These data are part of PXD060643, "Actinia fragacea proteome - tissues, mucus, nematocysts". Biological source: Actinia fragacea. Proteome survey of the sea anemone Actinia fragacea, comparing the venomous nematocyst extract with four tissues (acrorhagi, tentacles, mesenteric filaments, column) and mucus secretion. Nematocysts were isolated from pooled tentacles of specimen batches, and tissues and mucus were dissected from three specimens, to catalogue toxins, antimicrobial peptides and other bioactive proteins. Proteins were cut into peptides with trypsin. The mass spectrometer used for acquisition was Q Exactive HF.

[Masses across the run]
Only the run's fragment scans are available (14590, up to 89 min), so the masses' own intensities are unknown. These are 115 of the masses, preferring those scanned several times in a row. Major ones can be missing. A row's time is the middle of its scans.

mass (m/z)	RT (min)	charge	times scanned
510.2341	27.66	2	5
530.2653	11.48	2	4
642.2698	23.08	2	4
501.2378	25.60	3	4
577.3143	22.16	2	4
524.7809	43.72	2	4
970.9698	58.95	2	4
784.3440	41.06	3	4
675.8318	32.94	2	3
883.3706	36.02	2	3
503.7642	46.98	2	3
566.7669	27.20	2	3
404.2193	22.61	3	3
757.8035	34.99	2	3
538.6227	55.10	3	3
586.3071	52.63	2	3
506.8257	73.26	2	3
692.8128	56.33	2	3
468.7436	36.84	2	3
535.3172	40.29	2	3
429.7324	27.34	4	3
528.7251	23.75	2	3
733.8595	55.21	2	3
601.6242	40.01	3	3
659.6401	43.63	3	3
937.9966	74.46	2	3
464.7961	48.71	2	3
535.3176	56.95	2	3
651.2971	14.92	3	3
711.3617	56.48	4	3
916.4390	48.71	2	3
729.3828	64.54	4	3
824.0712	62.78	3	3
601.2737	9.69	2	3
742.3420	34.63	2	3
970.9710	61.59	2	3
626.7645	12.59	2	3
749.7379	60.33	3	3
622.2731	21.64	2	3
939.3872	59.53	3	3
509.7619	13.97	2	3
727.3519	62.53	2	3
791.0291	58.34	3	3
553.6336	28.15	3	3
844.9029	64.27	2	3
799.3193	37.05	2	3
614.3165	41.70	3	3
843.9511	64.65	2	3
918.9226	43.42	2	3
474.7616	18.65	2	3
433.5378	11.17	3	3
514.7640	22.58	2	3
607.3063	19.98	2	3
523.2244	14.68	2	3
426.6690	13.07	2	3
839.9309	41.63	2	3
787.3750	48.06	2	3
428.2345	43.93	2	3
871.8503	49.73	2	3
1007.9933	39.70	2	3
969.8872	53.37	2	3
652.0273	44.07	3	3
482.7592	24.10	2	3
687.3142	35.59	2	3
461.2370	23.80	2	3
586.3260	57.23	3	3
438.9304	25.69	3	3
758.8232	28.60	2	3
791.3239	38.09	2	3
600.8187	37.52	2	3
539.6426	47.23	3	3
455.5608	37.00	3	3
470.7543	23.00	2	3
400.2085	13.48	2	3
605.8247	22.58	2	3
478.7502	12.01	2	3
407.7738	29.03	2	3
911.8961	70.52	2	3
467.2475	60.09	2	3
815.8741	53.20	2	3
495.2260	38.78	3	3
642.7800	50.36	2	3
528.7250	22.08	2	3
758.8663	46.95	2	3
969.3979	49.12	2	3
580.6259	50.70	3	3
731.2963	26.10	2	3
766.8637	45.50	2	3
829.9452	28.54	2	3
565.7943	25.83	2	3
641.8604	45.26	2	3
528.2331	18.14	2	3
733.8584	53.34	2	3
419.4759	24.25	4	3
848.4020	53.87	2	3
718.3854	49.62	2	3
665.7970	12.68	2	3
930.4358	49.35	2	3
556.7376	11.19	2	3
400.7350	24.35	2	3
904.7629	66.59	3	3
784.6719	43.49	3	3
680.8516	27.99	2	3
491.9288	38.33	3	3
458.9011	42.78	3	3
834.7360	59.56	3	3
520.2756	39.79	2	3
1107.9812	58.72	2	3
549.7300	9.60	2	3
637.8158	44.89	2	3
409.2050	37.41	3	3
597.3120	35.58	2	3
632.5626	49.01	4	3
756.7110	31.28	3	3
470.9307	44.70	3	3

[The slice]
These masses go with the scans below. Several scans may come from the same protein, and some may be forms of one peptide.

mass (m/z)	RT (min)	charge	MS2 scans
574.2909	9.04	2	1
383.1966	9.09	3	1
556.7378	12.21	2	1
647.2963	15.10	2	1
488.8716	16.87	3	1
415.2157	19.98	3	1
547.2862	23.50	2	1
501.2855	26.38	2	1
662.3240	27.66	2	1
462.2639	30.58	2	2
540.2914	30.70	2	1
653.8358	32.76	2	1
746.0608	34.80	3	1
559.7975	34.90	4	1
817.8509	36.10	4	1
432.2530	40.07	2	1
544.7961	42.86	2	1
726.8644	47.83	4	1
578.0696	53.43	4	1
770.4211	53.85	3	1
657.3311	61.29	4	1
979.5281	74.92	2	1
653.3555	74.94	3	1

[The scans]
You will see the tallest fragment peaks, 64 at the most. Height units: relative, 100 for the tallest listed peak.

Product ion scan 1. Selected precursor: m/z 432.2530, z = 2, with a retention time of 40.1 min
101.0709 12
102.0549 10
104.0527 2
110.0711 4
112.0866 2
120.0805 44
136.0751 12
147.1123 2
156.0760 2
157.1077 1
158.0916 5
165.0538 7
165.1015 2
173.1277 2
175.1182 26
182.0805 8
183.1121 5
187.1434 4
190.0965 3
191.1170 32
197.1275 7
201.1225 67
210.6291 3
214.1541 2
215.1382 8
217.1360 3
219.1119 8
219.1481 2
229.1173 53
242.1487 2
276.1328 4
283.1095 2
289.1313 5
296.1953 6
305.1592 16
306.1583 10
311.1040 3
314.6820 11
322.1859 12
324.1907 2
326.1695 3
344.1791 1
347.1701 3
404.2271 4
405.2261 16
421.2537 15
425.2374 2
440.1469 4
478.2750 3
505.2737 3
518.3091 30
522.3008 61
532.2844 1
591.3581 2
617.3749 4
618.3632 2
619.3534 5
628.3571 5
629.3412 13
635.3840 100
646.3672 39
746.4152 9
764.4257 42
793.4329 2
Possible identities:
- VEITVFR	confident
From: Uncharacterized protein LOC116303960 (LOC116303960, A0A6P8IT64, Actinia tenebrosa)
Annotated peaks: y1 at 175.1182 | y2 at 322.1859 | y3 at 421.2537 | y4 at 522.3008 | y5 at 635.3840 | y6 at 764.4257 | b2 at 229.1173 | y1-18 at 157.1077 | y1-17 at 158.0916 | y2-17 at 305.1592 | y3-17 at 404.2271 | y4-17 at 505.2737 | y5-18 at 617.3749 | y5-17 at 618.3632 | y6-18 at 746.4152 | b3-18 at 324.1907 | b4-18 at 425.2374 | a2 at 201.1225 | internal IT-28 at 187.1434 | internal IT-18 at 197.1275 | internal IT at 215.1382 | internal EIT-18 at 326.1695 | internal EIT at 344.1791 | immonium E at 102.0549 | immonium R-17 at 112.0866 | immonium F at 120.0805
Another precursor seems to contribute: AFQLVMR [z=2] - b2 at 219.1119 | y2 at 306.1583 | b3 at 347.1701 | y3 at 405.2261 | y4 at 518.3091 | y5 at 646.3672 | y6 at 793.4329

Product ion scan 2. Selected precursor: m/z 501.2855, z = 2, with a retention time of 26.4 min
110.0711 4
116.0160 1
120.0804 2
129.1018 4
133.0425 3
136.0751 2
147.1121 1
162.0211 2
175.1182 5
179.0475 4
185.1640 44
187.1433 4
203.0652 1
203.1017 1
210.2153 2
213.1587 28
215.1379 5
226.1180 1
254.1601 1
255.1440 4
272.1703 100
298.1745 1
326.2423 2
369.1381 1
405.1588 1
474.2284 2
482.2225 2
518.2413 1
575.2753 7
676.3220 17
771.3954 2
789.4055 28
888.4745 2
Possible identities:
- LVLTTSDPR	confident
From: Uncharacterized protein LOC116303960 (LOC116303960, A0A6P8IT64, Actinia tenebrosa)
Annotated peaks: y1 at 175.1182 | y2 at 272.1703 | y4 at 474.2284 | y5 at 575.2753 | y6 at 676.3220 | y7 at 789.4055 | y8 at 888.4745 | b2 at 213.1587 | b3 at 326.2423 | y2-18 at 254.1601 | y2-17 at 255.1440 | y7-18 at 771.3954 | a2 at 185.1640 | internal LT-28 at 187.1433 | internal SD at 203.0652 | internal TT at 203.1017 | internal LT at 215.1379 | internal TTSD at 405.1588

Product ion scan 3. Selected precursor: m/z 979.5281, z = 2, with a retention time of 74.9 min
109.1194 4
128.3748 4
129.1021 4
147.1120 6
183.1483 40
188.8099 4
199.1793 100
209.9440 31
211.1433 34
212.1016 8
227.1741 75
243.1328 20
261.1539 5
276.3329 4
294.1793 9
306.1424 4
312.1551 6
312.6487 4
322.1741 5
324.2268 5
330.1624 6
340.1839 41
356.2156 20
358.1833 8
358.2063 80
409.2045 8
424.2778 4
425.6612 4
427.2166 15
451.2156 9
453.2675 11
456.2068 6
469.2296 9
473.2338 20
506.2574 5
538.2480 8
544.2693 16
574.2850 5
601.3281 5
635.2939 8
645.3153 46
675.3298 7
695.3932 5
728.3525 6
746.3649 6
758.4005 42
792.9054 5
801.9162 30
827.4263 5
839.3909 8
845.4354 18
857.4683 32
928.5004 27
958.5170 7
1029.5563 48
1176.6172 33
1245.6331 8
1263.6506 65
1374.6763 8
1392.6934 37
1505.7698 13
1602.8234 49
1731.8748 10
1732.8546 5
Possible identities:
- LIEPLESFTAVITADPNK	confident
From: Uncharacterized protein LOC116303960 (LOC116303960, A0A6P8IT64, Actinia tenebrosa)
Annotated peaks: y1 at 147.1120 | y2 at 261.1539 | y3 at 358.2063 | y4 at 473.2338 | y5 at 544.2693 | y6 at 645.3153 | y7 at 758.4005 | y8 at 857.4683 | y9 at 928.5004 | y10 at 1029.5563 | y11 at 1176.6172 | y12 at 1263.6506 | y13 at 1392.6934 | y14 at 1505.7698 | y15 at 1602.8234 | y15^2+ at 801.9162 | y16 at 1731.8748 | b2 at 227.1741 | b3 at 356.2156 | b4 at 453.2675 | b6 at 695.3932 | y1-18 at 129.1021 | y4-17 at 456.2068 | y12-18 at 1245.6331 | y13-18 at 1374.6763 | y15-18^2+ at 792.9054 | a2 at 199.1793 | internal PL-28 at 183.1483 | internal PL at 211.1433 | internal PN at 212.1016 | internal IE at 243.1328 | internal LES-18 at 312.1551 | internal IEP-18 at 322.1741 | internal LES at 330.1624 | internal IEP at 340.1839 | internal PLES at 427.2166 | internal EPLE at 469.2296 | internal PLESF at 574.2850 | internal PLESFT at 675.3298

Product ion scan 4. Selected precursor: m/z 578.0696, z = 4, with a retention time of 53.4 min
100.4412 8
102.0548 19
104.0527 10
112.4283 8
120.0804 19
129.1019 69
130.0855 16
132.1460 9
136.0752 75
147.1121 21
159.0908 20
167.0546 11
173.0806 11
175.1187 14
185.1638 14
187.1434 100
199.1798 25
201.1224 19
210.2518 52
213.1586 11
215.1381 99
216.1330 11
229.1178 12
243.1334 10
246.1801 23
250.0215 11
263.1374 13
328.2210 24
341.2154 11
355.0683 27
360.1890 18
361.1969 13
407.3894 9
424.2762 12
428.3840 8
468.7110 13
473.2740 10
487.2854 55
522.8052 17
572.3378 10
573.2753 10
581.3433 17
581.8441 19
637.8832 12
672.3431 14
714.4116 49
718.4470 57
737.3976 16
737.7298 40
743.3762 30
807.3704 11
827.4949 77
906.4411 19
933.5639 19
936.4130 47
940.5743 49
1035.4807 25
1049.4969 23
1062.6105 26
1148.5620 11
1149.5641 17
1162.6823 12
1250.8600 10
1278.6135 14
Possible identities:
- VGFRPDAYEIVESKPYVIVK	confident
From: Uncharacterized protein LOC116303960 (LOC116303960, A0A6P8IT64, Actinia tenebrosa)
Annotated peaks: y1 at 147.1121 | y2 at 246.1801 | y6 at 718.4470 | y8 at 933.5639 | y9 at 1062.6105 | y10^2+ at 581.3433 | y11^2+ at 637.8832 | y19^3+ at 737.3976 | b6 at 672.3431 | b7 at 743.3762 | b8 at 906.4411 | b9 at 1035.4807 | b10 at 1148.5620 | y1-17 at 130.0855 | y9-18^2+ at 522.8052 | y10-18^2+ at 572.3378 | a2 at 129.1019 | internal PYV at 360.1890 | internal GFR at 361.1969 | internal PYVI at 473.2740 | immonium E at 102.0548 | immonium F at 120.0804 | immonium Y at 136.0752 | y10^2+ M+1 at 581.8441 | y19^3+ M+1 at 737.7298

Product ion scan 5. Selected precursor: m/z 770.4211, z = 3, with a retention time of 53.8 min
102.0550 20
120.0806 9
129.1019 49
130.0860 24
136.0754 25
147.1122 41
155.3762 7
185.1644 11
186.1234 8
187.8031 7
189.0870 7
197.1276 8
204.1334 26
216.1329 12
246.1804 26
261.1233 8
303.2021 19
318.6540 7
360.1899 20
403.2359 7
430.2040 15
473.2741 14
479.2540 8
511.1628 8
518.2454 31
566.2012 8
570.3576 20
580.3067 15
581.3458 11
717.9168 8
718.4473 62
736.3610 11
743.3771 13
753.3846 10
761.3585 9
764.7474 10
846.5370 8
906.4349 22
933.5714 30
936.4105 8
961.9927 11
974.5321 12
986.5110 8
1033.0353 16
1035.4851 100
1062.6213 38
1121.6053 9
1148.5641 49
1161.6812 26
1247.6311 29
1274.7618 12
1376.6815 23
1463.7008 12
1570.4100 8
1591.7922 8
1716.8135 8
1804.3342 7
Same neutral mass as scan 4, in a different charge state and at about the same time. The peaks in common include scan 4's b9, b10, y1, y2, y6, y8, y9 and y10^2+.
Possible identities:
- VGFRPDAYEIVESKPYVIVK	confident
From: Uncharacterized protein LOC116303960 (LOC116303960, A0A6P8IT64, Actinia tenebrosa)
Annotated peaks: y1 at 147.1122 | y2 at 246.1804 | y6 at 718.4473 | y7 at 846.5370 | y8 at 933.5714 | y9 at 1062.6213 | y10 at 1161.6812 | y10^2+ at 581.3458 | y11 at 1274.7618 | b7 at 743.3771 | b8 at 906.4349 | b9 at 1035.4851 | b9^2+ at 518.2454 | b10 at 1148.5641 | b11 at 1247.6311 | b12 at 1376.6815 | b13 at 1463.7008 | b14 at 1591.7922 | y1-17 at 130.0860 | a2 at 129.1019 | precursor-17^3+ at 764.7474 | internal SK at 216.1329 | internal PY at 261.1233 | internal PYV at 360.1899 | internal PYVI at 473.2741 | immonium E at 102.0550 | immonium F at 120.0806 | immonium Y at 136.0754

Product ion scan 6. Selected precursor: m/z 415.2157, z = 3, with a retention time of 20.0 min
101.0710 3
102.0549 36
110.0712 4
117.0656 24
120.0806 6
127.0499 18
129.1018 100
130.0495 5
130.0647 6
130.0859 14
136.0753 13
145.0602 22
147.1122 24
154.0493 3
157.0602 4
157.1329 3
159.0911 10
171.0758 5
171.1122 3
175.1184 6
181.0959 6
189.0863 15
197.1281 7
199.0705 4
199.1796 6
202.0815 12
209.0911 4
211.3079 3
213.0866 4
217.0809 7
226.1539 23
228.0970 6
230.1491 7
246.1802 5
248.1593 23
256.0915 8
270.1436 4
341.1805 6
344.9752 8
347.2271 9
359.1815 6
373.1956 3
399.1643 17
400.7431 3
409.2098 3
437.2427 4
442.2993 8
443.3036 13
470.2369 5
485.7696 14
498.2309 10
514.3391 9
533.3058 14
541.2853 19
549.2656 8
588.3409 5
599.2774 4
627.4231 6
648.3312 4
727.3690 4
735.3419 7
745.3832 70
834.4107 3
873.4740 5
Possible identities:
- GSEPKPDWVTK	confident
From: RNA-binding protein 25-like isoform X1 (LOC116309075, A0A6P8J6Q8, Actinia tenebrosa)
Annotated peaks: y1 at 147.1122 | y2 at 248.1593 | y3 at 347.2271 | y4 at 533.3058 | y5 at 648.3312 | y6 at 745.3832 | y6^2+ at 373.1956 | y7 at 873.4740 | y7^2+ at 437.2427 | y8^2+ at 485.7696 | b2 at 145.0602 | b10^2+ at 549.2656 | y1-18 at 129.1018 | y1-17 at 130.0859 | y2-18 at 230.1491 | y6-18 at 727.3690 | y9-18^2+ at 541.2853 | b2-18 at 127.0499 | b3-18 at 256.0915 | a2 at 117.0656 | precursor-18^3+ at 409.2098 | internal SE-28 at 189.0863 | internal SE-18 at 199.0705 | internal PD at 213.0866 | internal SE at 217.0809 | internal PK at 226.1539 | internal KPD at 341.1805 | internal PDW at 399.1643 | internal PDWV at 498.2309 | internal PDWVT at 599.2774 | immonium E at 102.0549 | immonium W at 159.0911

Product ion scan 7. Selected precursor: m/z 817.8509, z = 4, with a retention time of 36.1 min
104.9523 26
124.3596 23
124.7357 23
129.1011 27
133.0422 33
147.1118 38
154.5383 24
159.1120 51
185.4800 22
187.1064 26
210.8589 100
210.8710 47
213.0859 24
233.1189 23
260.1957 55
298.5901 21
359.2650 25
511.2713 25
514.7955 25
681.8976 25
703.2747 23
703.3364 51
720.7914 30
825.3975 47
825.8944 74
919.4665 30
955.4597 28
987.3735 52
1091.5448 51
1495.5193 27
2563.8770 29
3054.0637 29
Possible identities:
- SVC[Carbamidomethyl]QHTC[Carbamidomethyl]NPDC[Carbamidomethyl]ASTPFADEPYKPC[Carbamidomethyl]ADIK	fairly confident
From: Uncharacterized protein LOC116303960 (LOC116303960, A0A6P8IT64, Actinia tenebrosa)
Annotated peaks: y1 at 147.1118 | y2 at 260.1957 | y6 at 703.3364 | y9 at 1091.5448 | y14^2+ at 825.8944 | y17^2+ at 955.4597 | b2 at 187.1064 | b8 at 987.3735 | y1-18 at 129.1011 | a2 at 159.1120 | immonium C(cam) at 133.0422

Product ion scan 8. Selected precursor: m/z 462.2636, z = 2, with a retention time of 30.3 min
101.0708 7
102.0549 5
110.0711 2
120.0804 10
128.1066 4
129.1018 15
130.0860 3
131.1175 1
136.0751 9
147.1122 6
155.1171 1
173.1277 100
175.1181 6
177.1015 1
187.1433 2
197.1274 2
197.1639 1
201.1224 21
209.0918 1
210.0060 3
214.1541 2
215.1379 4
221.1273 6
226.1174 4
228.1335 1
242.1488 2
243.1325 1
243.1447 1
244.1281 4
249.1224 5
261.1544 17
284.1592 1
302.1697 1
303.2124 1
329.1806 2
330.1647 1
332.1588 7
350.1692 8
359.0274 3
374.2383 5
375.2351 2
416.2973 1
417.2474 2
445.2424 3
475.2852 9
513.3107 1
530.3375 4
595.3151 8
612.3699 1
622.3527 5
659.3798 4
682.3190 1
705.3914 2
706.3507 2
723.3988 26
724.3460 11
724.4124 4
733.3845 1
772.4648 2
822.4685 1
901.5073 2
Possible identities:
- TVTFTINK	confident
From: Uncharacterized protein LOC116303960 (LOC116303960, A0A6P8IT64, Actinia tenebrosa)
Annotated peaks: y1 at 147.1122 | y2 at 261.1544 | y3 at 374.2383 | y4 at 475.2852 | y5 at 622.3527 | y6 at 723.3988 | y7 at 822.4685 | b2 at 201.1224 | b3 at 302.1697 | y1-18 at 129.1018 | y1-17 at 130.0860 | y2-18 at 243.1447 | y2-17 at 244.1281 | y6-18 at 705.3914 | b3-18 at 284.1592 | a2 at 173.1277 | internal TI-28 at 187.1433 | internal TI-18 at 197.1274 | internal TI at 215.1379 | internal TF-28 at 221.1273 | internal IN at 228.1335 | internal TF at 249.1224 | internal TIN at 329.1806 | internal TFT-18 at 332.1588 | internal TFT at 350.1692 | immonium F at 120.0804
Another precursor seems to contribute: KLQLEIENLKR [z=3] - y1 at 175.1181 | y2 at 303.2124 | y3 at 416.2973 | y4 at 530.3375 | b5 at 612.3699 | y5 at 659.3798 | y6 at 772.4648 | y7 at 901.5073

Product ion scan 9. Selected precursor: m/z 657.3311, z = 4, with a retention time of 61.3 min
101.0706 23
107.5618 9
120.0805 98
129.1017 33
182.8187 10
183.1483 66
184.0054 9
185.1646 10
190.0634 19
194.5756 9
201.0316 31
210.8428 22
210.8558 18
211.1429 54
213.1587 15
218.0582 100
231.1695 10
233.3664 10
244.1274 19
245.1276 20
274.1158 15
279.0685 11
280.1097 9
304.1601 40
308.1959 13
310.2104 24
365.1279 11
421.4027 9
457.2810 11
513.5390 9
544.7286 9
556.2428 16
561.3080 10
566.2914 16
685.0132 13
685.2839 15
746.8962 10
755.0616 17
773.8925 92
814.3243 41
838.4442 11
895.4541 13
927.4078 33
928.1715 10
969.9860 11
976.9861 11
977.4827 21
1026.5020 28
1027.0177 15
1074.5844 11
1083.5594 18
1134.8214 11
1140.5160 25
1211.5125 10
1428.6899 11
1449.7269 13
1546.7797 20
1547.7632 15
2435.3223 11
Possible identities:
- GC[Carbamidomethyl]FPIVYDKPPLVNVLEEHDER	confident
From: Pyruvate kinase (LOC116300021, A0A6P8I9C5, Actinia tenebrosa)
Annotated peaks: y2 at 304.1601 | y4 at 556.2428 | y5 at 685.2839 | y6 at 814.3243 | y7 at 927.4078 | y9 at 1140.5160 | y12 at 1449.7269 | y13 at 1546.7797 | y13^2+ at 773.8925 | y15^2+ at 895.4541 | y16^2+ at 976.9861 | y17^2+ at 1026.5020 | b2 at 218.0582 | b3 at 365.1279 | b18-18^2+ at 1027.0177 | a2 at 190.0634 | internal PI-28 at 183.1483 | internal IV-28 at 185.1646 | internal PI at 211.1429 | internal IV at 213.1587 | internal DK at 244.1274 | internal FP at 245.1276 | internal PPL at 308.1959 | internal PIV at 310.2104 | internal FPIV at 457.2810 | immonium F at 120.0805 | y16^2+ M+1 at 977.4827

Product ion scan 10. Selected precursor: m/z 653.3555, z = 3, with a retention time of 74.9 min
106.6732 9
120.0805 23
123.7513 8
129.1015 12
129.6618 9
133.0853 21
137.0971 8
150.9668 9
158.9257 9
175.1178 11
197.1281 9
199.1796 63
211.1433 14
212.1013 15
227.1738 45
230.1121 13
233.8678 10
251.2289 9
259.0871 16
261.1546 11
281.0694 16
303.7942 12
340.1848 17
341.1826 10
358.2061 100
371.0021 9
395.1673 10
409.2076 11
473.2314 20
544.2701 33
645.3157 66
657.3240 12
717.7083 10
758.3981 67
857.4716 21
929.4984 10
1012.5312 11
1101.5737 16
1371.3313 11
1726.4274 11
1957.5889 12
The same neutral mass as scan 3, in a different charge state and at about the same time. The peaks in common include that scan's b2, y2, y3, y4, y5, y6, y7 and y8.
Possible identities:
- LIEPLESFTAVITADPNK	confident
From: Uncharacterized protein LOC116303960 (LOC116303960, A0A6P8IT64, Actinia tenebrosa)
Annotated peaks: y2 at 261.1546 | y3 at 358.2061 | y4 at 473.2314 | y5 at 544.2701 | y6 at 645.3157 | y7 at 758.3981 | y8 at 857.4716 | b2 at 227.1738 | b8 at 929.4984 | b10 at 1101.5737 | y1-18 at 129.1015 | y3-17 at 341.1826 | b9-18 at 1012.5312 | a2 at 199.1796 | internal PL at 211.1433 | internal PN at 212.1013 | internal IEP at 340.1848 | immonium F at 120.0805

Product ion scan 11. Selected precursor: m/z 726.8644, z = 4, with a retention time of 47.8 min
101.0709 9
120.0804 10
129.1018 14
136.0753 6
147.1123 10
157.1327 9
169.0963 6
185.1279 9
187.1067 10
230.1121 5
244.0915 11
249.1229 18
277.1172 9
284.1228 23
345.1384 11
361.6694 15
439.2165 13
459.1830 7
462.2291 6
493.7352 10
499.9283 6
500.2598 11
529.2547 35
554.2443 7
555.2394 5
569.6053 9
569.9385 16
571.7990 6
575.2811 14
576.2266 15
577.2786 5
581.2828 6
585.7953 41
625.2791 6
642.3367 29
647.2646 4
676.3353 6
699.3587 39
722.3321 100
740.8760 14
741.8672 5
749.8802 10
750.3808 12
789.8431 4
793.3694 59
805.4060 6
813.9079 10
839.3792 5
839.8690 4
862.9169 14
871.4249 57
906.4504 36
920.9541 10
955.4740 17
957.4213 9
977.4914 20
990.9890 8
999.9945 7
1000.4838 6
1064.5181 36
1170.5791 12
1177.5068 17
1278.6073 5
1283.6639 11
Possible identities:
- KGATTFEHNAILNTQDVSAIAPADYEK	confident
From: Uncharacterized protein LOC116303960 (LOC116303960, A0A6P8IT64, Actinia tenebrosa)
Annotated peaks: y1 at 147.1123 | y3 at 439.2165 | y4 at 554.2443 | y5 at 625.2791 | y6 at 722.3321 | y6^2+ at 361.6694 | y7 at 793.3694 | y8 at 906.4504 | y9 at 977.4914 | y10 at 1064.5181 | y12 at 1278.6073 | b9^2+ at 493.7352 | b10^2+ at 529.2547 | b11 at 1170.5791 | b11^2+ at 585.7953 | b12 at 1283.6639 | b12^2+ at 642.3367 | b13^2+ at 699.3587 | b14^2+ at 749.8802 | b14^3+ at 500.2598 | b15^2+ at 813.9079 | b16^2+ at 871.4249 | b16^3+ at 581.2828 | b17^2+ at 920.9541 | b19^2+ at 999.9945 | y1-18 at 129.1018 | b2-17 at 169.0963 | b3-18^2+ at 120.0804 | b11-17^2+ at 577.2786 | b14-18^2+ at 740.8760 | b15-17^2+ at 805.4060 | b16-17^2+ at 862.9169 | b18-18^2+ at 955.4740 | b19-18^2+ at 990.9890 | internal AI-28 at 157.1327 | internal AI at 185.1279 | internal VS at 187.1067 | internal TQ at 230.1121 | internal QD at 244.0915 | internal TF at 249.1229 | internal FE at 277.1172 | internal PAD at 284.1228 | internal TQD at 345.1384 | internal NTQD at 459.1830 | internal PADYE at 576.2266 | immonium Q at 101.0709 | immonium Y at 136.0753 | b14^2+ M+1 at 750.3808

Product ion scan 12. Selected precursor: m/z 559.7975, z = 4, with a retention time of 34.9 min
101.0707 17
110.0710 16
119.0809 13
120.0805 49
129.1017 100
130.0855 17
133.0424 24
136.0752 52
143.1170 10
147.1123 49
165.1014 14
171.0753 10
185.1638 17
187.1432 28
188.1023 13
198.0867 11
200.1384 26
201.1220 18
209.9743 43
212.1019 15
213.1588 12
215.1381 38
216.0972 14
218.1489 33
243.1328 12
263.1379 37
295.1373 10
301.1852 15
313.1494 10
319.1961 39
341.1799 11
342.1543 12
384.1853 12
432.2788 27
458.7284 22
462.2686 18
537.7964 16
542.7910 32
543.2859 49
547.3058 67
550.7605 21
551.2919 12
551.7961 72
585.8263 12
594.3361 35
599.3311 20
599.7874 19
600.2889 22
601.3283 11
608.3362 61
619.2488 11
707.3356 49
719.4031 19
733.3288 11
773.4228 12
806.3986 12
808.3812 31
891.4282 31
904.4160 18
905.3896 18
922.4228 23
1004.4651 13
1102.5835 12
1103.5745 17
Possible identities:
- KGYLKEPNTAIVNTC[Carbamidomethyl]DLTAK	confident
From: Uncharacterized protein LOC116303960 (LOC116303960, A0A6P8IT64, Actinia tenebrosa)
Annotated peaks: y1 at 147.1123 | y2 at 218.1489 | y3 at 319.1961 | y4 at 432.2788 | y5 at 547.3058 | y6 at 707.3356 | y7 at 808.3812 | y8 at 922.4228 | b4 at 462.2686 | b6 at 719.4031 | b10 at 1102.5835 | b10^2+ at 551.7961 | b11^2+ at 608.3362 | y1-18 at 129.1017 | y1-17 at 130.0855 | y2-18 at 200.1384 | y2-17 at 201.1220 | y3-18 at 301.1852 | y8-18 at 904.4160 | y9-17 at 1004.4651 | b10-18^2+ at 542.7910 | b10-17^2+ at 543.2859 | b11-18^2+ at 599.3311 | internal IV-28 at 185.1638 | internal LT-28 at 187.1432 | internal NT-28 at 188.1023 | internal NT-18 at 198.0867 | internal PN at 212.1019 | internal IV at 213.1588 | internal LT at 215.1381 | internal NT at 216.0972 | internal PNT-18 at 295.1373 | internal PNT at 313.1494 | internal PNTA at 384.1853 | immonium C(cam) at 133.0424 | immonium Y at 136.0752

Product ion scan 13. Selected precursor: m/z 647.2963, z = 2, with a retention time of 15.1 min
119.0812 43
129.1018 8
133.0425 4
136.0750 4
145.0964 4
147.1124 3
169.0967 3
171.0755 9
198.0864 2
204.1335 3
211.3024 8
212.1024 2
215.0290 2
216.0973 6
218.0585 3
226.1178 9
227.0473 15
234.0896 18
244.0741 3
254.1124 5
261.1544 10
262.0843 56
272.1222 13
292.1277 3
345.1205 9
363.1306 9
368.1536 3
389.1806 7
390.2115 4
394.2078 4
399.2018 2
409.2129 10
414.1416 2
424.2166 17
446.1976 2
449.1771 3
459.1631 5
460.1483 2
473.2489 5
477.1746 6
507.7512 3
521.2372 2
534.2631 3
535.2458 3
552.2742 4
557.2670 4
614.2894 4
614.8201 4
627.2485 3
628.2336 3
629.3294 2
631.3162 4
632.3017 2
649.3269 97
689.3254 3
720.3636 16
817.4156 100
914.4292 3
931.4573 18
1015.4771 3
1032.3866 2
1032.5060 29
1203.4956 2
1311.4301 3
Possible identities:
- TC[Carbamidomethyl]TNPAPQYGGK	confident
From: Uncharacterized protein LOC116303960 (LOC116303960, A0A6P8IT64, Actinia tenebrosa)
Annotated peaks: y1 at 147.1124 | y2 at 204.1335 | y3 at 261.1544 | y4 at 424.2166 | y5 at 552.2742 | y6 at 649.3269 | y7 at 720.3636 | y8 at 817.4156 | y8^2+ at 409.2129 | y9 at 931.4573 | y10 at 1032.5060 | b2 at 262.0843 | b3 at 363.1306 | b4 at 477.1746 | y1-18 at 129.1018 | y5-17 at 535.2458 | y6-17 at 632.3017 | y9-17 at 914.4292 | y10-17 at 1015.4771 | y10-18^2+ at 507.7512 | b2-18 at 244.0741 | b3-18 at 345.1205 | b4-18 at 459.1631 | b4-17 at 460.1483 | b6-18 at 627.2485 | b6-17 at 628.2336 | a2 at 234.0896 | a4 at 449.1771 | internal PA at 169.0967 | internal TN-18 at 198.0864 | internal NP at 212.1024 | internal TN at 216.0973 | internal PQ at 226.1178 | internal QY at 292.1277 | internal PQY at 389.1806 | internal PAPQ at 394.2078 | internal PQYG at 446.1976 | internal PAPQY at 557.2670 | internal PAPQYG at 614.2894 | immonium C(cam) at 133.0425 | immonium Y at 136.0750

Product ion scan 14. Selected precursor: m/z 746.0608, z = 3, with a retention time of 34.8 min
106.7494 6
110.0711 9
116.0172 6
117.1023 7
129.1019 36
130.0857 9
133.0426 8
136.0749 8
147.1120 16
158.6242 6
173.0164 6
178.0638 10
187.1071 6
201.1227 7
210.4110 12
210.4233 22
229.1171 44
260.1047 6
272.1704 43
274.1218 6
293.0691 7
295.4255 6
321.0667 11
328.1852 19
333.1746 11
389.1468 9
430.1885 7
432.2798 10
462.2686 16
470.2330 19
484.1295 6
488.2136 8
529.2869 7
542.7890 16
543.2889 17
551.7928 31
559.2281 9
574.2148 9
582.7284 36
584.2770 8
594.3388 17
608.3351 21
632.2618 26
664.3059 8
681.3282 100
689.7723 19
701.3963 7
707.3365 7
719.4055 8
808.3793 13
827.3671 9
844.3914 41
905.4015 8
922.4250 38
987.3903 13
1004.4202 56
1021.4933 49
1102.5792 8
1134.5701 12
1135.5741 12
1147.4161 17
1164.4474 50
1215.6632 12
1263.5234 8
The same neutral mass as scan 12, in a different charge state and at about the same time. Recurring here: that scan's b10, b10^2+, b11^2+, y1, y4, y6, y7 and y8.
Possible identities:
- KGYLKEPNTAIVNTC[Carbamidomethyl]DLTAK	fairly confident
From: Uncharacterized protein LOC116303960 (LOC116303960, A0A6P8IT64, Actinia tenebrosa)
Annotated peaks: y1 at 147.1120 | y4 at 432.2798 | y6 at 707.3365 | y7 at 808.3793 | y8 at 922.4250 | y9 at 1021.4933 | y10 at 1134.5701 | b4 at 462.2686 | b6 at 719.4055 | b10 at 1102.5792 | b10^2+ at 551.7928 | b11 at 1215.6632 | b11^2+ at 608.3351 | y1-18 at 129.1019 | y1-17 at 130.0857 | y2-17 at 201.1227 | y8-17 at 905.4015 | b6-18 at 701.3963 | b10-18^2+ at 542.7890 | b10-17^2+ at 543.2889 | internal C[Carbamidomethyl]DL at 389.1468 | immonium C(cam) at 133.0426 | immonium Y at 136.0749 | y10 M+1 at 1135.5741

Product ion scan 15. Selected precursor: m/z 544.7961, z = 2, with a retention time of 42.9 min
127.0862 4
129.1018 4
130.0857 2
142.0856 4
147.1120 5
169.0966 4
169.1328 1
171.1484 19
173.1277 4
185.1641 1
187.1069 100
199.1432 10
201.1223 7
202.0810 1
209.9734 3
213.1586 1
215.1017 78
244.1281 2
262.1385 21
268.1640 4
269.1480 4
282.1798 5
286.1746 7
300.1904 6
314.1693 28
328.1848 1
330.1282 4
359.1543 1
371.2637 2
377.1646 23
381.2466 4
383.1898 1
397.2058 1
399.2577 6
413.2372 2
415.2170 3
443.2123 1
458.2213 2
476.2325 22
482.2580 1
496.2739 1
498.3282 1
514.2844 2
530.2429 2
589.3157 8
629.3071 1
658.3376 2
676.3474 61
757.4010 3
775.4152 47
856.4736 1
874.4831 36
Possible identities:
- DVVVSIVDDK	confident
From: Uncharacterized protein LOC116303960 (LOC116303960, A0A6P8IT64, Actinia tenebrosa)
Annotated peaks: y1 at 147.1120 | y2 at 262.1385 | y3 at 377.1646 | y4 at 476.2325 | y5 at 589.3157 | y6 at 676.3474 | y7 at 775.4152 | y8 at 874.4831 | b2 at 215.1017 | b3 at 314.1693 | b4 at 413.2372 | y1-18 at 129.1018 | y1-17 at 130.0857 | y2-18 at 244.1281 | y3-18 at 359.1543 | y4-18 at 458.2213 | y6-18 at 658.3376 | y7-18 at 757.4010 | y8-18 at 856.4736 | b5-18 at 482.2580 | a2 at 187.1069 | a3 at 286.1746 | internal VV-28 at 171.1484 | internal SI-28 at 173.1277 | internal IV-28 at 185.1641 | internal VV at 199.1432 | internal SI at 201.1223 | internal IV at 213.1586 | internal VSI-18 at 282.1798 | internal VSI at 300.1904 | internal IVD at 328.1848 | internal VDD at 330.1282 | internal VVSI at 399.2577 | internal SIVD at 415.2170 | internal IVDD at 443.2123

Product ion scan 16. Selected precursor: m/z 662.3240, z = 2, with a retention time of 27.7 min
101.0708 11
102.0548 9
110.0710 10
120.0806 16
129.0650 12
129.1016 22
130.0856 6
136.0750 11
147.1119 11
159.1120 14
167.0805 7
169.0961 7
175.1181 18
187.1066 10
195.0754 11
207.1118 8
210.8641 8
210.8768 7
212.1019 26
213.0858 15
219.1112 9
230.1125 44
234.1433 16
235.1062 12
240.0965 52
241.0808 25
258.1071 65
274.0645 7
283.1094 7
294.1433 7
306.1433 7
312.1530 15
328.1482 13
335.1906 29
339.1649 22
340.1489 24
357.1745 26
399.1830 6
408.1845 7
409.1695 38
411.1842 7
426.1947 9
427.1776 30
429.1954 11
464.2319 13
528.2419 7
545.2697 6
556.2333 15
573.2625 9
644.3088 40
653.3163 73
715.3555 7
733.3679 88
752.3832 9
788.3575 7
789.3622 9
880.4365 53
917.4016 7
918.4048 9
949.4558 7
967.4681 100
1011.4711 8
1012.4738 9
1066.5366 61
Possible identities:
- QEVSFAPTETSK	confident
From: Uncharacterized protein LOC116303960 (LOC116303960, A0A6P8IT64, Actinia tenebrosa)
Annotated peaks: y1 at 147.1119 | y2 at 234.1433 | y3 at 335.1906 | y4 at 464.2319 | y7 at 733.3679 | y8 at 880.4365 | y9 at 967.4681 | y10 at 1066.5366 | b2 at 258.1071 | b3 at 357.1745 | y1-18 at 129.1016 | y1-17 at 130.0856 | y7-18 at 715.3555 | y9-18 at 949.4558 | b2-18 at 240.0965 | b2-17 at 241.0808 | b3-18 at 339.1649 | b3-17 at 340.1489 | b4-18 at 426.1947 | b4-17 at 427.1776 | b5-18 at 573.2625 | a1 at 101.0708 | a2 at 230.1125 | precursor-18^2+ at 653.3163 | internal VS-28 at 159.1120 | internal AP at 169.0961 | internal VS at 187.1066 | internal SF-28 at 207.1118 | internal FA at 219.1112 | internal SF at 235.1062 | internal SFA at 306.1433 | internal PTE at 328.1482 | internal APTE at 399.1830 | internal PTET at 429.1954 | immonium E at 102.0548 | immonium F at 120.0806

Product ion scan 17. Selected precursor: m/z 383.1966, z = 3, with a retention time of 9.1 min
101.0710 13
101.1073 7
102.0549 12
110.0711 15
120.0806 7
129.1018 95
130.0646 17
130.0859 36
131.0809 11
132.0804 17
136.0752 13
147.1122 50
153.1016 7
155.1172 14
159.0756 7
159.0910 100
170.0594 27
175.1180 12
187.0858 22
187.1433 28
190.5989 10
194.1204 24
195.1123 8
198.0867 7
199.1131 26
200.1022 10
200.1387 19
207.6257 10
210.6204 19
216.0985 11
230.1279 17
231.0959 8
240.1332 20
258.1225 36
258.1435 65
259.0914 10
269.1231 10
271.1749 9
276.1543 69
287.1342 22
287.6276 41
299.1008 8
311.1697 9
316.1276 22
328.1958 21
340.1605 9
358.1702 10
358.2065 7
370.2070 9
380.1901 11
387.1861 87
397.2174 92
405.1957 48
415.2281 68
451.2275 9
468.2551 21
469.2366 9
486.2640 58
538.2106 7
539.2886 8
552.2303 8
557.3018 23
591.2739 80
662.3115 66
Possible identities:
- KAQSAAWEEK	confident
From: RNA-binding protein 25-like isoform X1 (LOC116309075, A0A6P8J6Q8, Actinia tenebrosa)
Annotated peaks: y1 at 147.1122 | y2 at 276.1543 | y3 at 405.1957 | y4 at 591.2739 | y5 at 662.3115 | b2 at 200.1387 | b3 at 328.1958 | b4 at 415.2281 | b5 at 486.2640 | b6 at 557.3018 | y1-18 at 129.1018 | y1-17 at 130.0859 | y2-18 at 258.1435 | y3-18 at 387.1861 | y4-18^2+ at 287.1342 | y4-17^2+ at 287.6276 | y6-18^2+ at 358.1702 | b3-17 at 311.1697 | b4-18 at 397.2174 | b4-18^2+ at 199.1131 | b5-18 at 468.2551 | b5-17 at 469.2366 | b6-18 at 539.2886 | a1 at 101.1073 | internal SA-28 at 131.0809 | internal SA at 159.0756 | internal QS-18 at 198.0867 | internal AQ at 200.1022 | internal QS at 216.0985 | internal AW-28 at 230.1279 | internal EE-28 at 231.0959 | internal AW at 258.1225 | internal EE at 259.0914 | internal WE at 316.1276 | immonium Q at 101.0710 | immonium E at 102.0549 | immonium W at 159.0910

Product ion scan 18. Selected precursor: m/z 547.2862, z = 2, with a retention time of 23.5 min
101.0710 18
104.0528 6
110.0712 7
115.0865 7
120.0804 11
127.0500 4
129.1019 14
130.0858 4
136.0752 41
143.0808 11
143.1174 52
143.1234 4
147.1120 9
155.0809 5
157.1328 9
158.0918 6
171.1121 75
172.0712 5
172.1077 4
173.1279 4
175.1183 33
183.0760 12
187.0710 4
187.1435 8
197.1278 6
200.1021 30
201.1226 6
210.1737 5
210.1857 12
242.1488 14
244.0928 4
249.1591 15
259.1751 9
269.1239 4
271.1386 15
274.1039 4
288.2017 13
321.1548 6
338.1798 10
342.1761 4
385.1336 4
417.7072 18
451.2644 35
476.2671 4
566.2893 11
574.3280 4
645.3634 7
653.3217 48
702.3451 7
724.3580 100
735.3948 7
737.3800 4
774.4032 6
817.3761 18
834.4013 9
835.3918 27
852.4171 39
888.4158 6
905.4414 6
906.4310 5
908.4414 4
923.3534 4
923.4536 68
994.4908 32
Possible identities:
- VAAQASDLYR	confident
From: Programmed cell death 6-interacting protein-like (LOC116298363, A0A6P8IB78, Actinia tenebrosa)
Annotated peaks: y1 at 175.1183 | y2 at 338.1798 | y3 at 451.2644 | y4 at 566.2893 | y5 at 653.3217 | y6 at 724.3580 | y7 at 852.4171 | y8 at 923.4536 | y9 at 994.4908 | b2 at 171.1121 | b3 at 242.1488 | y1-17 at 158.0918 | y2-17 at 321.1548 | y7-18 at 834.4013 | y7-17 at 835.3918 | y7-18^2+ at 417.7072 | y8-18 at 905.4414 | y8-17 at 906.4310 | a2 at 143.1174 | internal AA-28 at 115.0865 | internal AA at 143.0808 | internal AQ-28 at 172.1077 | internal AQ at 200.1021 | internal AAQ at 271.1386 | internal ASD at 274.1039 | internal AAQA at 342.1761 | immonium Q at 101.0710 | immonium Y at 136.0752

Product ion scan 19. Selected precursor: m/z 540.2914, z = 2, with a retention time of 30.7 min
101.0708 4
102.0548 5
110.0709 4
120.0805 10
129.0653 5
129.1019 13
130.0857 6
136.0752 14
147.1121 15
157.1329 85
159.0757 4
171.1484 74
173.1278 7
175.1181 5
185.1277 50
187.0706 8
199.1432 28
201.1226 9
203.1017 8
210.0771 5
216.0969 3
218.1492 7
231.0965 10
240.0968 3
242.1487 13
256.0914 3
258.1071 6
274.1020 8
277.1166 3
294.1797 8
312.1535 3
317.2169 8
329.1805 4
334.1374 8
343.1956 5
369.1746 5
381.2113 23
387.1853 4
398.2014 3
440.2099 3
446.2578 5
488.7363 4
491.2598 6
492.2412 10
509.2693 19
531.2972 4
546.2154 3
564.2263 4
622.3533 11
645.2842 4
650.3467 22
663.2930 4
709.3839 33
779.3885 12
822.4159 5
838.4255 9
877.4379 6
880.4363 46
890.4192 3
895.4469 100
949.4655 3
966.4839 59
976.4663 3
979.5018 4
Possible identities:
- LAGESIQSFK	confident
From: Uncharacterized protein LOC116303960 (LOC116303960, A0A6P8IT64, Actinia tenebrosa)
Annotated peaks: y1 at 147.1121 | y2 at 294.1797 | y3 at 381.2113 | y4 at 509.2693 | y5 at 622.3533 | y6 at 709.3839 | y7 at 838.4255 | y8 at 895.4469 | y9 at 966.4839 | b2 at 185.1277 | b3 at 242.1487 | y1-18 at 129.1019 | y1-17 at 130.0857 | y4-18 at 491.2598 | y4-17 at 492.2412 | y8-18 at 877.4379 | y9-17 at 949.4655 | b5-18 at 440.2099 | a2 at 157.1329 | internal AG at 129.0653 | internal GE-28 at 159.0757 | internal SI-28 at 173.1278 | internal GE at 187.0706 | internal SI at 201.1226 | internal QS at 216.0969 | internal AGE-18 at 240.0968 | internal GES-18 at 256.0914 | internal AGE at 258.1071 | internal GES at 274.1020 | internal SIQ at 329.1805 | internal GESI at 387.1853 | immonium Q at 101.0708 | immonium E at 102.0548 | immonium F at 120.0805

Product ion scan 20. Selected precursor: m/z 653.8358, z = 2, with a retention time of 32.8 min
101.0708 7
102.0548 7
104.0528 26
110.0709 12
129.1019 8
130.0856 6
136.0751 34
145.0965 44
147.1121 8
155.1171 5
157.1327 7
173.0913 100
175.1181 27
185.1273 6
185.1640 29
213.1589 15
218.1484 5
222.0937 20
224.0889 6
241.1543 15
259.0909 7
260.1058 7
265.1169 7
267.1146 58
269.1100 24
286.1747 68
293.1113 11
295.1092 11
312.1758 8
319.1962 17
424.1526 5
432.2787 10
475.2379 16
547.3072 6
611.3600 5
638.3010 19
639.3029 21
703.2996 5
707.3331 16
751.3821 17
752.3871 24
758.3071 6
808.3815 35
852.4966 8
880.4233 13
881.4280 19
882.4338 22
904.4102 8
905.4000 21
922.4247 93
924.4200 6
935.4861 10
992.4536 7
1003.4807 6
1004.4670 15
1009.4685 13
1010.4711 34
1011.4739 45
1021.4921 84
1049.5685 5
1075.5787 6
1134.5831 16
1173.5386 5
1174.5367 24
Relative to scan 14, the neutral mass is about 929.50 Da lighter. Shared peaks include that scan's y1, y4, y6, y7, y8, y9 and y10.
Possible identities:
- TAIVNTC[Carbamidomethyl]DLTAK	confident
From: Uncharacterized protein LOC116303960 (LOC116303960, A0A6P8IT64, Actinia tenebrosa)
Annotated peaks: y1 at 147.1121 | y2 at 218.1484 | y3 at 319.1962 | y4 at 432.2787 | y5 at 547.3072 | y6 at 707.3331 | y7 at 808.3815 | y8 at 922.4247 | y9 at 1021.4921 | y10 at 1134.5831 | b2 at 173.0913 | b3 at 286.1747 | y1-18 at 129.1019 | y1-17 at 130.0856 | y8-18 at 904.4102 | y8-17 at 905.4000 | y9-18 at 1003.4807 | y9-17 at 1004.4670 | a2 at 145.0965 | internal AI-28 at 157.1327 | internal AI at 185.1273 | internal IV-28 at 185.1640 | internal IV at 213.1589

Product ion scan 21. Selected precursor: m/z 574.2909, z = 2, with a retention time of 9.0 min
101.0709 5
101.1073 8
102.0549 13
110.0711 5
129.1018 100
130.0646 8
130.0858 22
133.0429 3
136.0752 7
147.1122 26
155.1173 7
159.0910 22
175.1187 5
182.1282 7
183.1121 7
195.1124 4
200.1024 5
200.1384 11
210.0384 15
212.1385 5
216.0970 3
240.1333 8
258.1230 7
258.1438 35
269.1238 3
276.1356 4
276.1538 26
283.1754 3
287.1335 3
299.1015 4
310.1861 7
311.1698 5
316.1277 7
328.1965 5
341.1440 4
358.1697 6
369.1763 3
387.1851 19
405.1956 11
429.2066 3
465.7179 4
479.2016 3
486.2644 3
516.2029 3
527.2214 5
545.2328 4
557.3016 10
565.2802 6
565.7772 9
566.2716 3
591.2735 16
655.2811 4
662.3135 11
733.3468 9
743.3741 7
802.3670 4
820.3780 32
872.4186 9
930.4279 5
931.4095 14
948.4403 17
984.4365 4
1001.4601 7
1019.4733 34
The same neutral mass as scan 17, in a different charge state and at about the same time. Recurring here: scan 17's b3, b5, b6, y1, y2, y3, y4 and y5.
Possible identities:
- KAQSAAWEEK	confident
From: RNA-binding protein 25-like isoform X1 (LOC116309075, A0A6P8J6Q8, Actinia tenebrosa)
Annotated peaks: y1 at 147.1122 | y2 at 276.1538 | y3 at 405.1956 | y4 at 591.2735 | y5 at 662.3135 | y6 at 733.3468 | y7 at 820.3780 | y8 at 948.4403 | y9 at 1019.4733 | b2 at 200.1384 | b3 at 328.1965 | b5 at 486.2644 | b6 at 557.3016 | b7 at 743.3741 | b8 at 872.4186 | b9 at 1001.4601 | y1-18 at 129.1018 | y1-17 at 130.0858 | y2-18 at 258.1438 | y3-18 at 387.1851 | y6-18^2+ at 358.1697 | y7-18 at 802.3670 | y8-18 at 930.4279 | y8-17 at 931.4095 | y8-18^2+ at 465.7179 | b2-18 at 182.1282 | b2-17 at 183.1121 | b3-18 at 310.1861 | b3-17 at 311.1698 | b9-17 at 984.4365 | a1 at 101.1073 | precursor-18^2+ at 565.2802 | precursor-17^2+ at 565.7772 | internal AQ at 200.1024 | internal QS at 216.0970 | internal AW at 258.1230 | internal AQS-18 at 269.1238 | internal AQS at 287.1335 | internal WE at 316.1277 | internal AWEE at 516.2029 | immonium Q at 101.0709 | immonium E at 102.0549 | immonium W at 159.0910

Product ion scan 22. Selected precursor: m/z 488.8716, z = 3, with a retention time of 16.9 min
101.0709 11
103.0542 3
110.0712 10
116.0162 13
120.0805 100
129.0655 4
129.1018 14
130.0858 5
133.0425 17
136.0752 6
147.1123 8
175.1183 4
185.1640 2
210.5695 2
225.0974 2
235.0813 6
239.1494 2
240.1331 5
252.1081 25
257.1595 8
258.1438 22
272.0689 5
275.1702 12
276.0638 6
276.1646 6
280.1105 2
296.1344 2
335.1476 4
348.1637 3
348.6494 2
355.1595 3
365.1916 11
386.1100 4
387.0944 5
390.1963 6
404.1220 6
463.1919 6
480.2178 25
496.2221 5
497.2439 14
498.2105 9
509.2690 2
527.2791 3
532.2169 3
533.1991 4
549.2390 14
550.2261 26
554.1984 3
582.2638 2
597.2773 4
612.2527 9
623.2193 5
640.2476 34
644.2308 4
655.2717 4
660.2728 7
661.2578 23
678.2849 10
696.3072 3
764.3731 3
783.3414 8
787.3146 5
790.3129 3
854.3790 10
Possible identities:
- NHLDC[Carbamidomethyl]FQC[Carbamidomethyl]DQK	confident
From: Uncharacterized protein LOC116303960 (LOC116303960, A0A6P8IT64, Actinia tenebrosa)
Annotated peaks: y1 at 147.1123 | y2 at 275.1702 | y3 at 390.1963 | y4 at 550.2261 | y5 at 678.2849 | b2 at 252.1081 | b3 at 365.1916 | b4 at 480.2178 | b5 at 640.2476 | b6 at 787.3146 | y1-18 at 129.1018 | y1-17 at 130.0858 | y2-18 at 257.1595 | y2-17 at 258.1438 | y4-18 at 532.2169 | y4-17 at 533.1991 | y5-18 at 660.2728 | y5-17 at 661.2578 | b2-17 at 235.0813 | b3-17 at 348.1637 | b4-17 at 463.1919 | b5-17 at 623.2193 | a5 at 612.2527 | internal DC[Carbamidomethyl] at 276.0638 | internal QC[Carbamidomethyl]D at 404.1220 | immonium Q at 101.0709 | immonium H at 110.0712 | immonium F at 120.0805 | immonium C(cam) at 133.0425

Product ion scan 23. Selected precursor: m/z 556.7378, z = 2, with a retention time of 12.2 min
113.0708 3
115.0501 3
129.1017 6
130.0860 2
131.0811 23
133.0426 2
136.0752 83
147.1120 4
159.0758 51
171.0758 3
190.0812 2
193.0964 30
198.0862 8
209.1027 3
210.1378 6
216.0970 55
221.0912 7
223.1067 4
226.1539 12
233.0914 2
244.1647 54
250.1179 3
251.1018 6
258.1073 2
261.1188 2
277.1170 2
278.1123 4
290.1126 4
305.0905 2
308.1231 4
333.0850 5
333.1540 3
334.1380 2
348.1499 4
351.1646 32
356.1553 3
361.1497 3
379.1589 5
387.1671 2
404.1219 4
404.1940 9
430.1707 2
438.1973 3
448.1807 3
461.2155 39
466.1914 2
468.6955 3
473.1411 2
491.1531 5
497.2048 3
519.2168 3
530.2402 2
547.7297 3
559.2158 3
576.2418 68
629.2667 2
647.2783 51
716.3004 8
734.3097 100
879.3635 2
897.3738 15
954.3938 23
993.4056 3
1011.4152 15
Possible identities: no peptide assigned

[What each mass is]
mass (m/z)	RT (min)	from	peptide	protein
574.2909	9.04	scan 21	KAQSAAWEEK	RNA-binding protein 25-like isoform X1 (A0A6P8J6Q8)
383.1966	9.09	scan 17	KAQSAAWEEK	RNA-binding protein 25-like isoform X1 (A0A6P8J6Q8)
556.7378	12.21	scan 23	unlabelled	-
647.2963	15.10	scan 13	TC[Carbamidomethyl]TNPAPQYGGK	Uncharacterized protein LOC116303960 (A0A6P8IT64)
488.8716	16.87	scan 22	NHLDC[Carbamidomethyl]FQC[Carbamidomethyl]DQK	Uncharacterized protein LOC116303960 (A0A6P8IT64)
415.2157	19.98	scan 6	GSEPKPDWVTK	RNA-binding protein 25-like isoform X1 (A0A6P8J6Q8)
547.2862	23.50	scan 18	VAAQASDLYR	Programmed cell death 6-interacting protein-like (A0A6P8IB78)
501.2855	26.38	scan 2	LVLTTSDPR	Uncharacterized protein LOC116303960 (A0A6P8IT64)
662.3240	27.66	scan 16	QEVSFAPTETSK	Uncharacterized protein LOC116303960 (A0A6P8IT64)
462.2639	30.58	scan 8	TVTFTINK	Uncharacterized protein LOC116303960 (A0A6P8IT64)
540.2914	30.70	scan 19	LAGESIQSFK	Uncharacterized protein LOC116303960 (A0A6P8IT64)
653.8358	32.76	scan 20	TAIVNTC[Carbamidomethyl]DLTAK	Uncharacterized protein LOC116303960 (A0A6P8IT64)
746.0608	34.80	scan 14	KGYLKEPNTAIVNTC[Carbamidomethyl]DLTAK	Uncharacterized protein LOC116303960 (A0A6P8IT64)
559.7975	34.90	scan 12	KGYLKEPNTAIVNTC[Carbamidomethyl]DLTAK	Uncharacterized protein LOC116303960 (A0A6P8IT64)
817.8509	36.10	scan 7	SVC[Carbamidomethyl]QHTC[Carbamidomethyl]NPDC[Carbamidomethyl]ASTPFADEPYKPC[Carbamidomethyl]ADIK	Uncharacterized protein LOC116303960 (A0A6P8IT64)
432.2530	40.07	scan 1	VEITVFR	Uncharacterized protein LOC116303960 (A0A6P8IT64)
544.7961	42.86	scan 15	DVVVSIVDDK	Uncharacterized protein LOC116303960 (A0A6P8IT64)
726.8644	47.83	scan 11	KGATTFEHNAILNTQDVSAIAPADYEK	Uncharacterized protein LOC116303960 (A0A6P8IT64)
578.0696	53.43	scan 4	VGFRPDAYEIVESKPYVIVK	Uncharacterized protein LOC116303960 (A0A6P8IT64)
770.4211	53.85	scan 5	VGFRPDAYEIVESKPYVIVK	Uncharacterized protein LOC116303960 (A0A6P8IT64)
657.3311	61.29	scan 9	GC[Carbamidomethyl]FPIVYDKPPLVNVLEEHDER	Pyruvate kinase (A0A6P8I9C5)
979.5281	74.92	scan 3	LIEPLESFTAVITADPNK	Uncharacterized protein LOC116303960 (A0A6P8IT64)
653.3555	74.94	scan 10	LIEPLESFTAVITADPNK	Uncharacterized protein LOC116303960 (A0A6P8IT64)

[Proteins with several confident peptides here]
- Scans 1, 2, 3, 4, 5, 7, 8, 10, 11, 12, 13, 14, 15, 16, 19, 20 and 22: 14 peptides of Uncharacterized protein LOC116303960 (LOC116303960, A0A6P8IT64, Actinia tenebrosa). These scans cover residues 44-54, 65-92, 243-250, 253-270, 342-353, 531-537, 651-670, 693-702, 740-759, 798-807, 875-901, 936-944 and 1045-1056 of its 1577 residues.
- Scans 6, 17 and 21: 2 peptides of RNA-binding protein 25-like isoform X1 (LOC116309075, A0A6P8J6Q8, Actinia tenebrosa). These scans cover residues 324-333 and 343-353 of its 441 residues.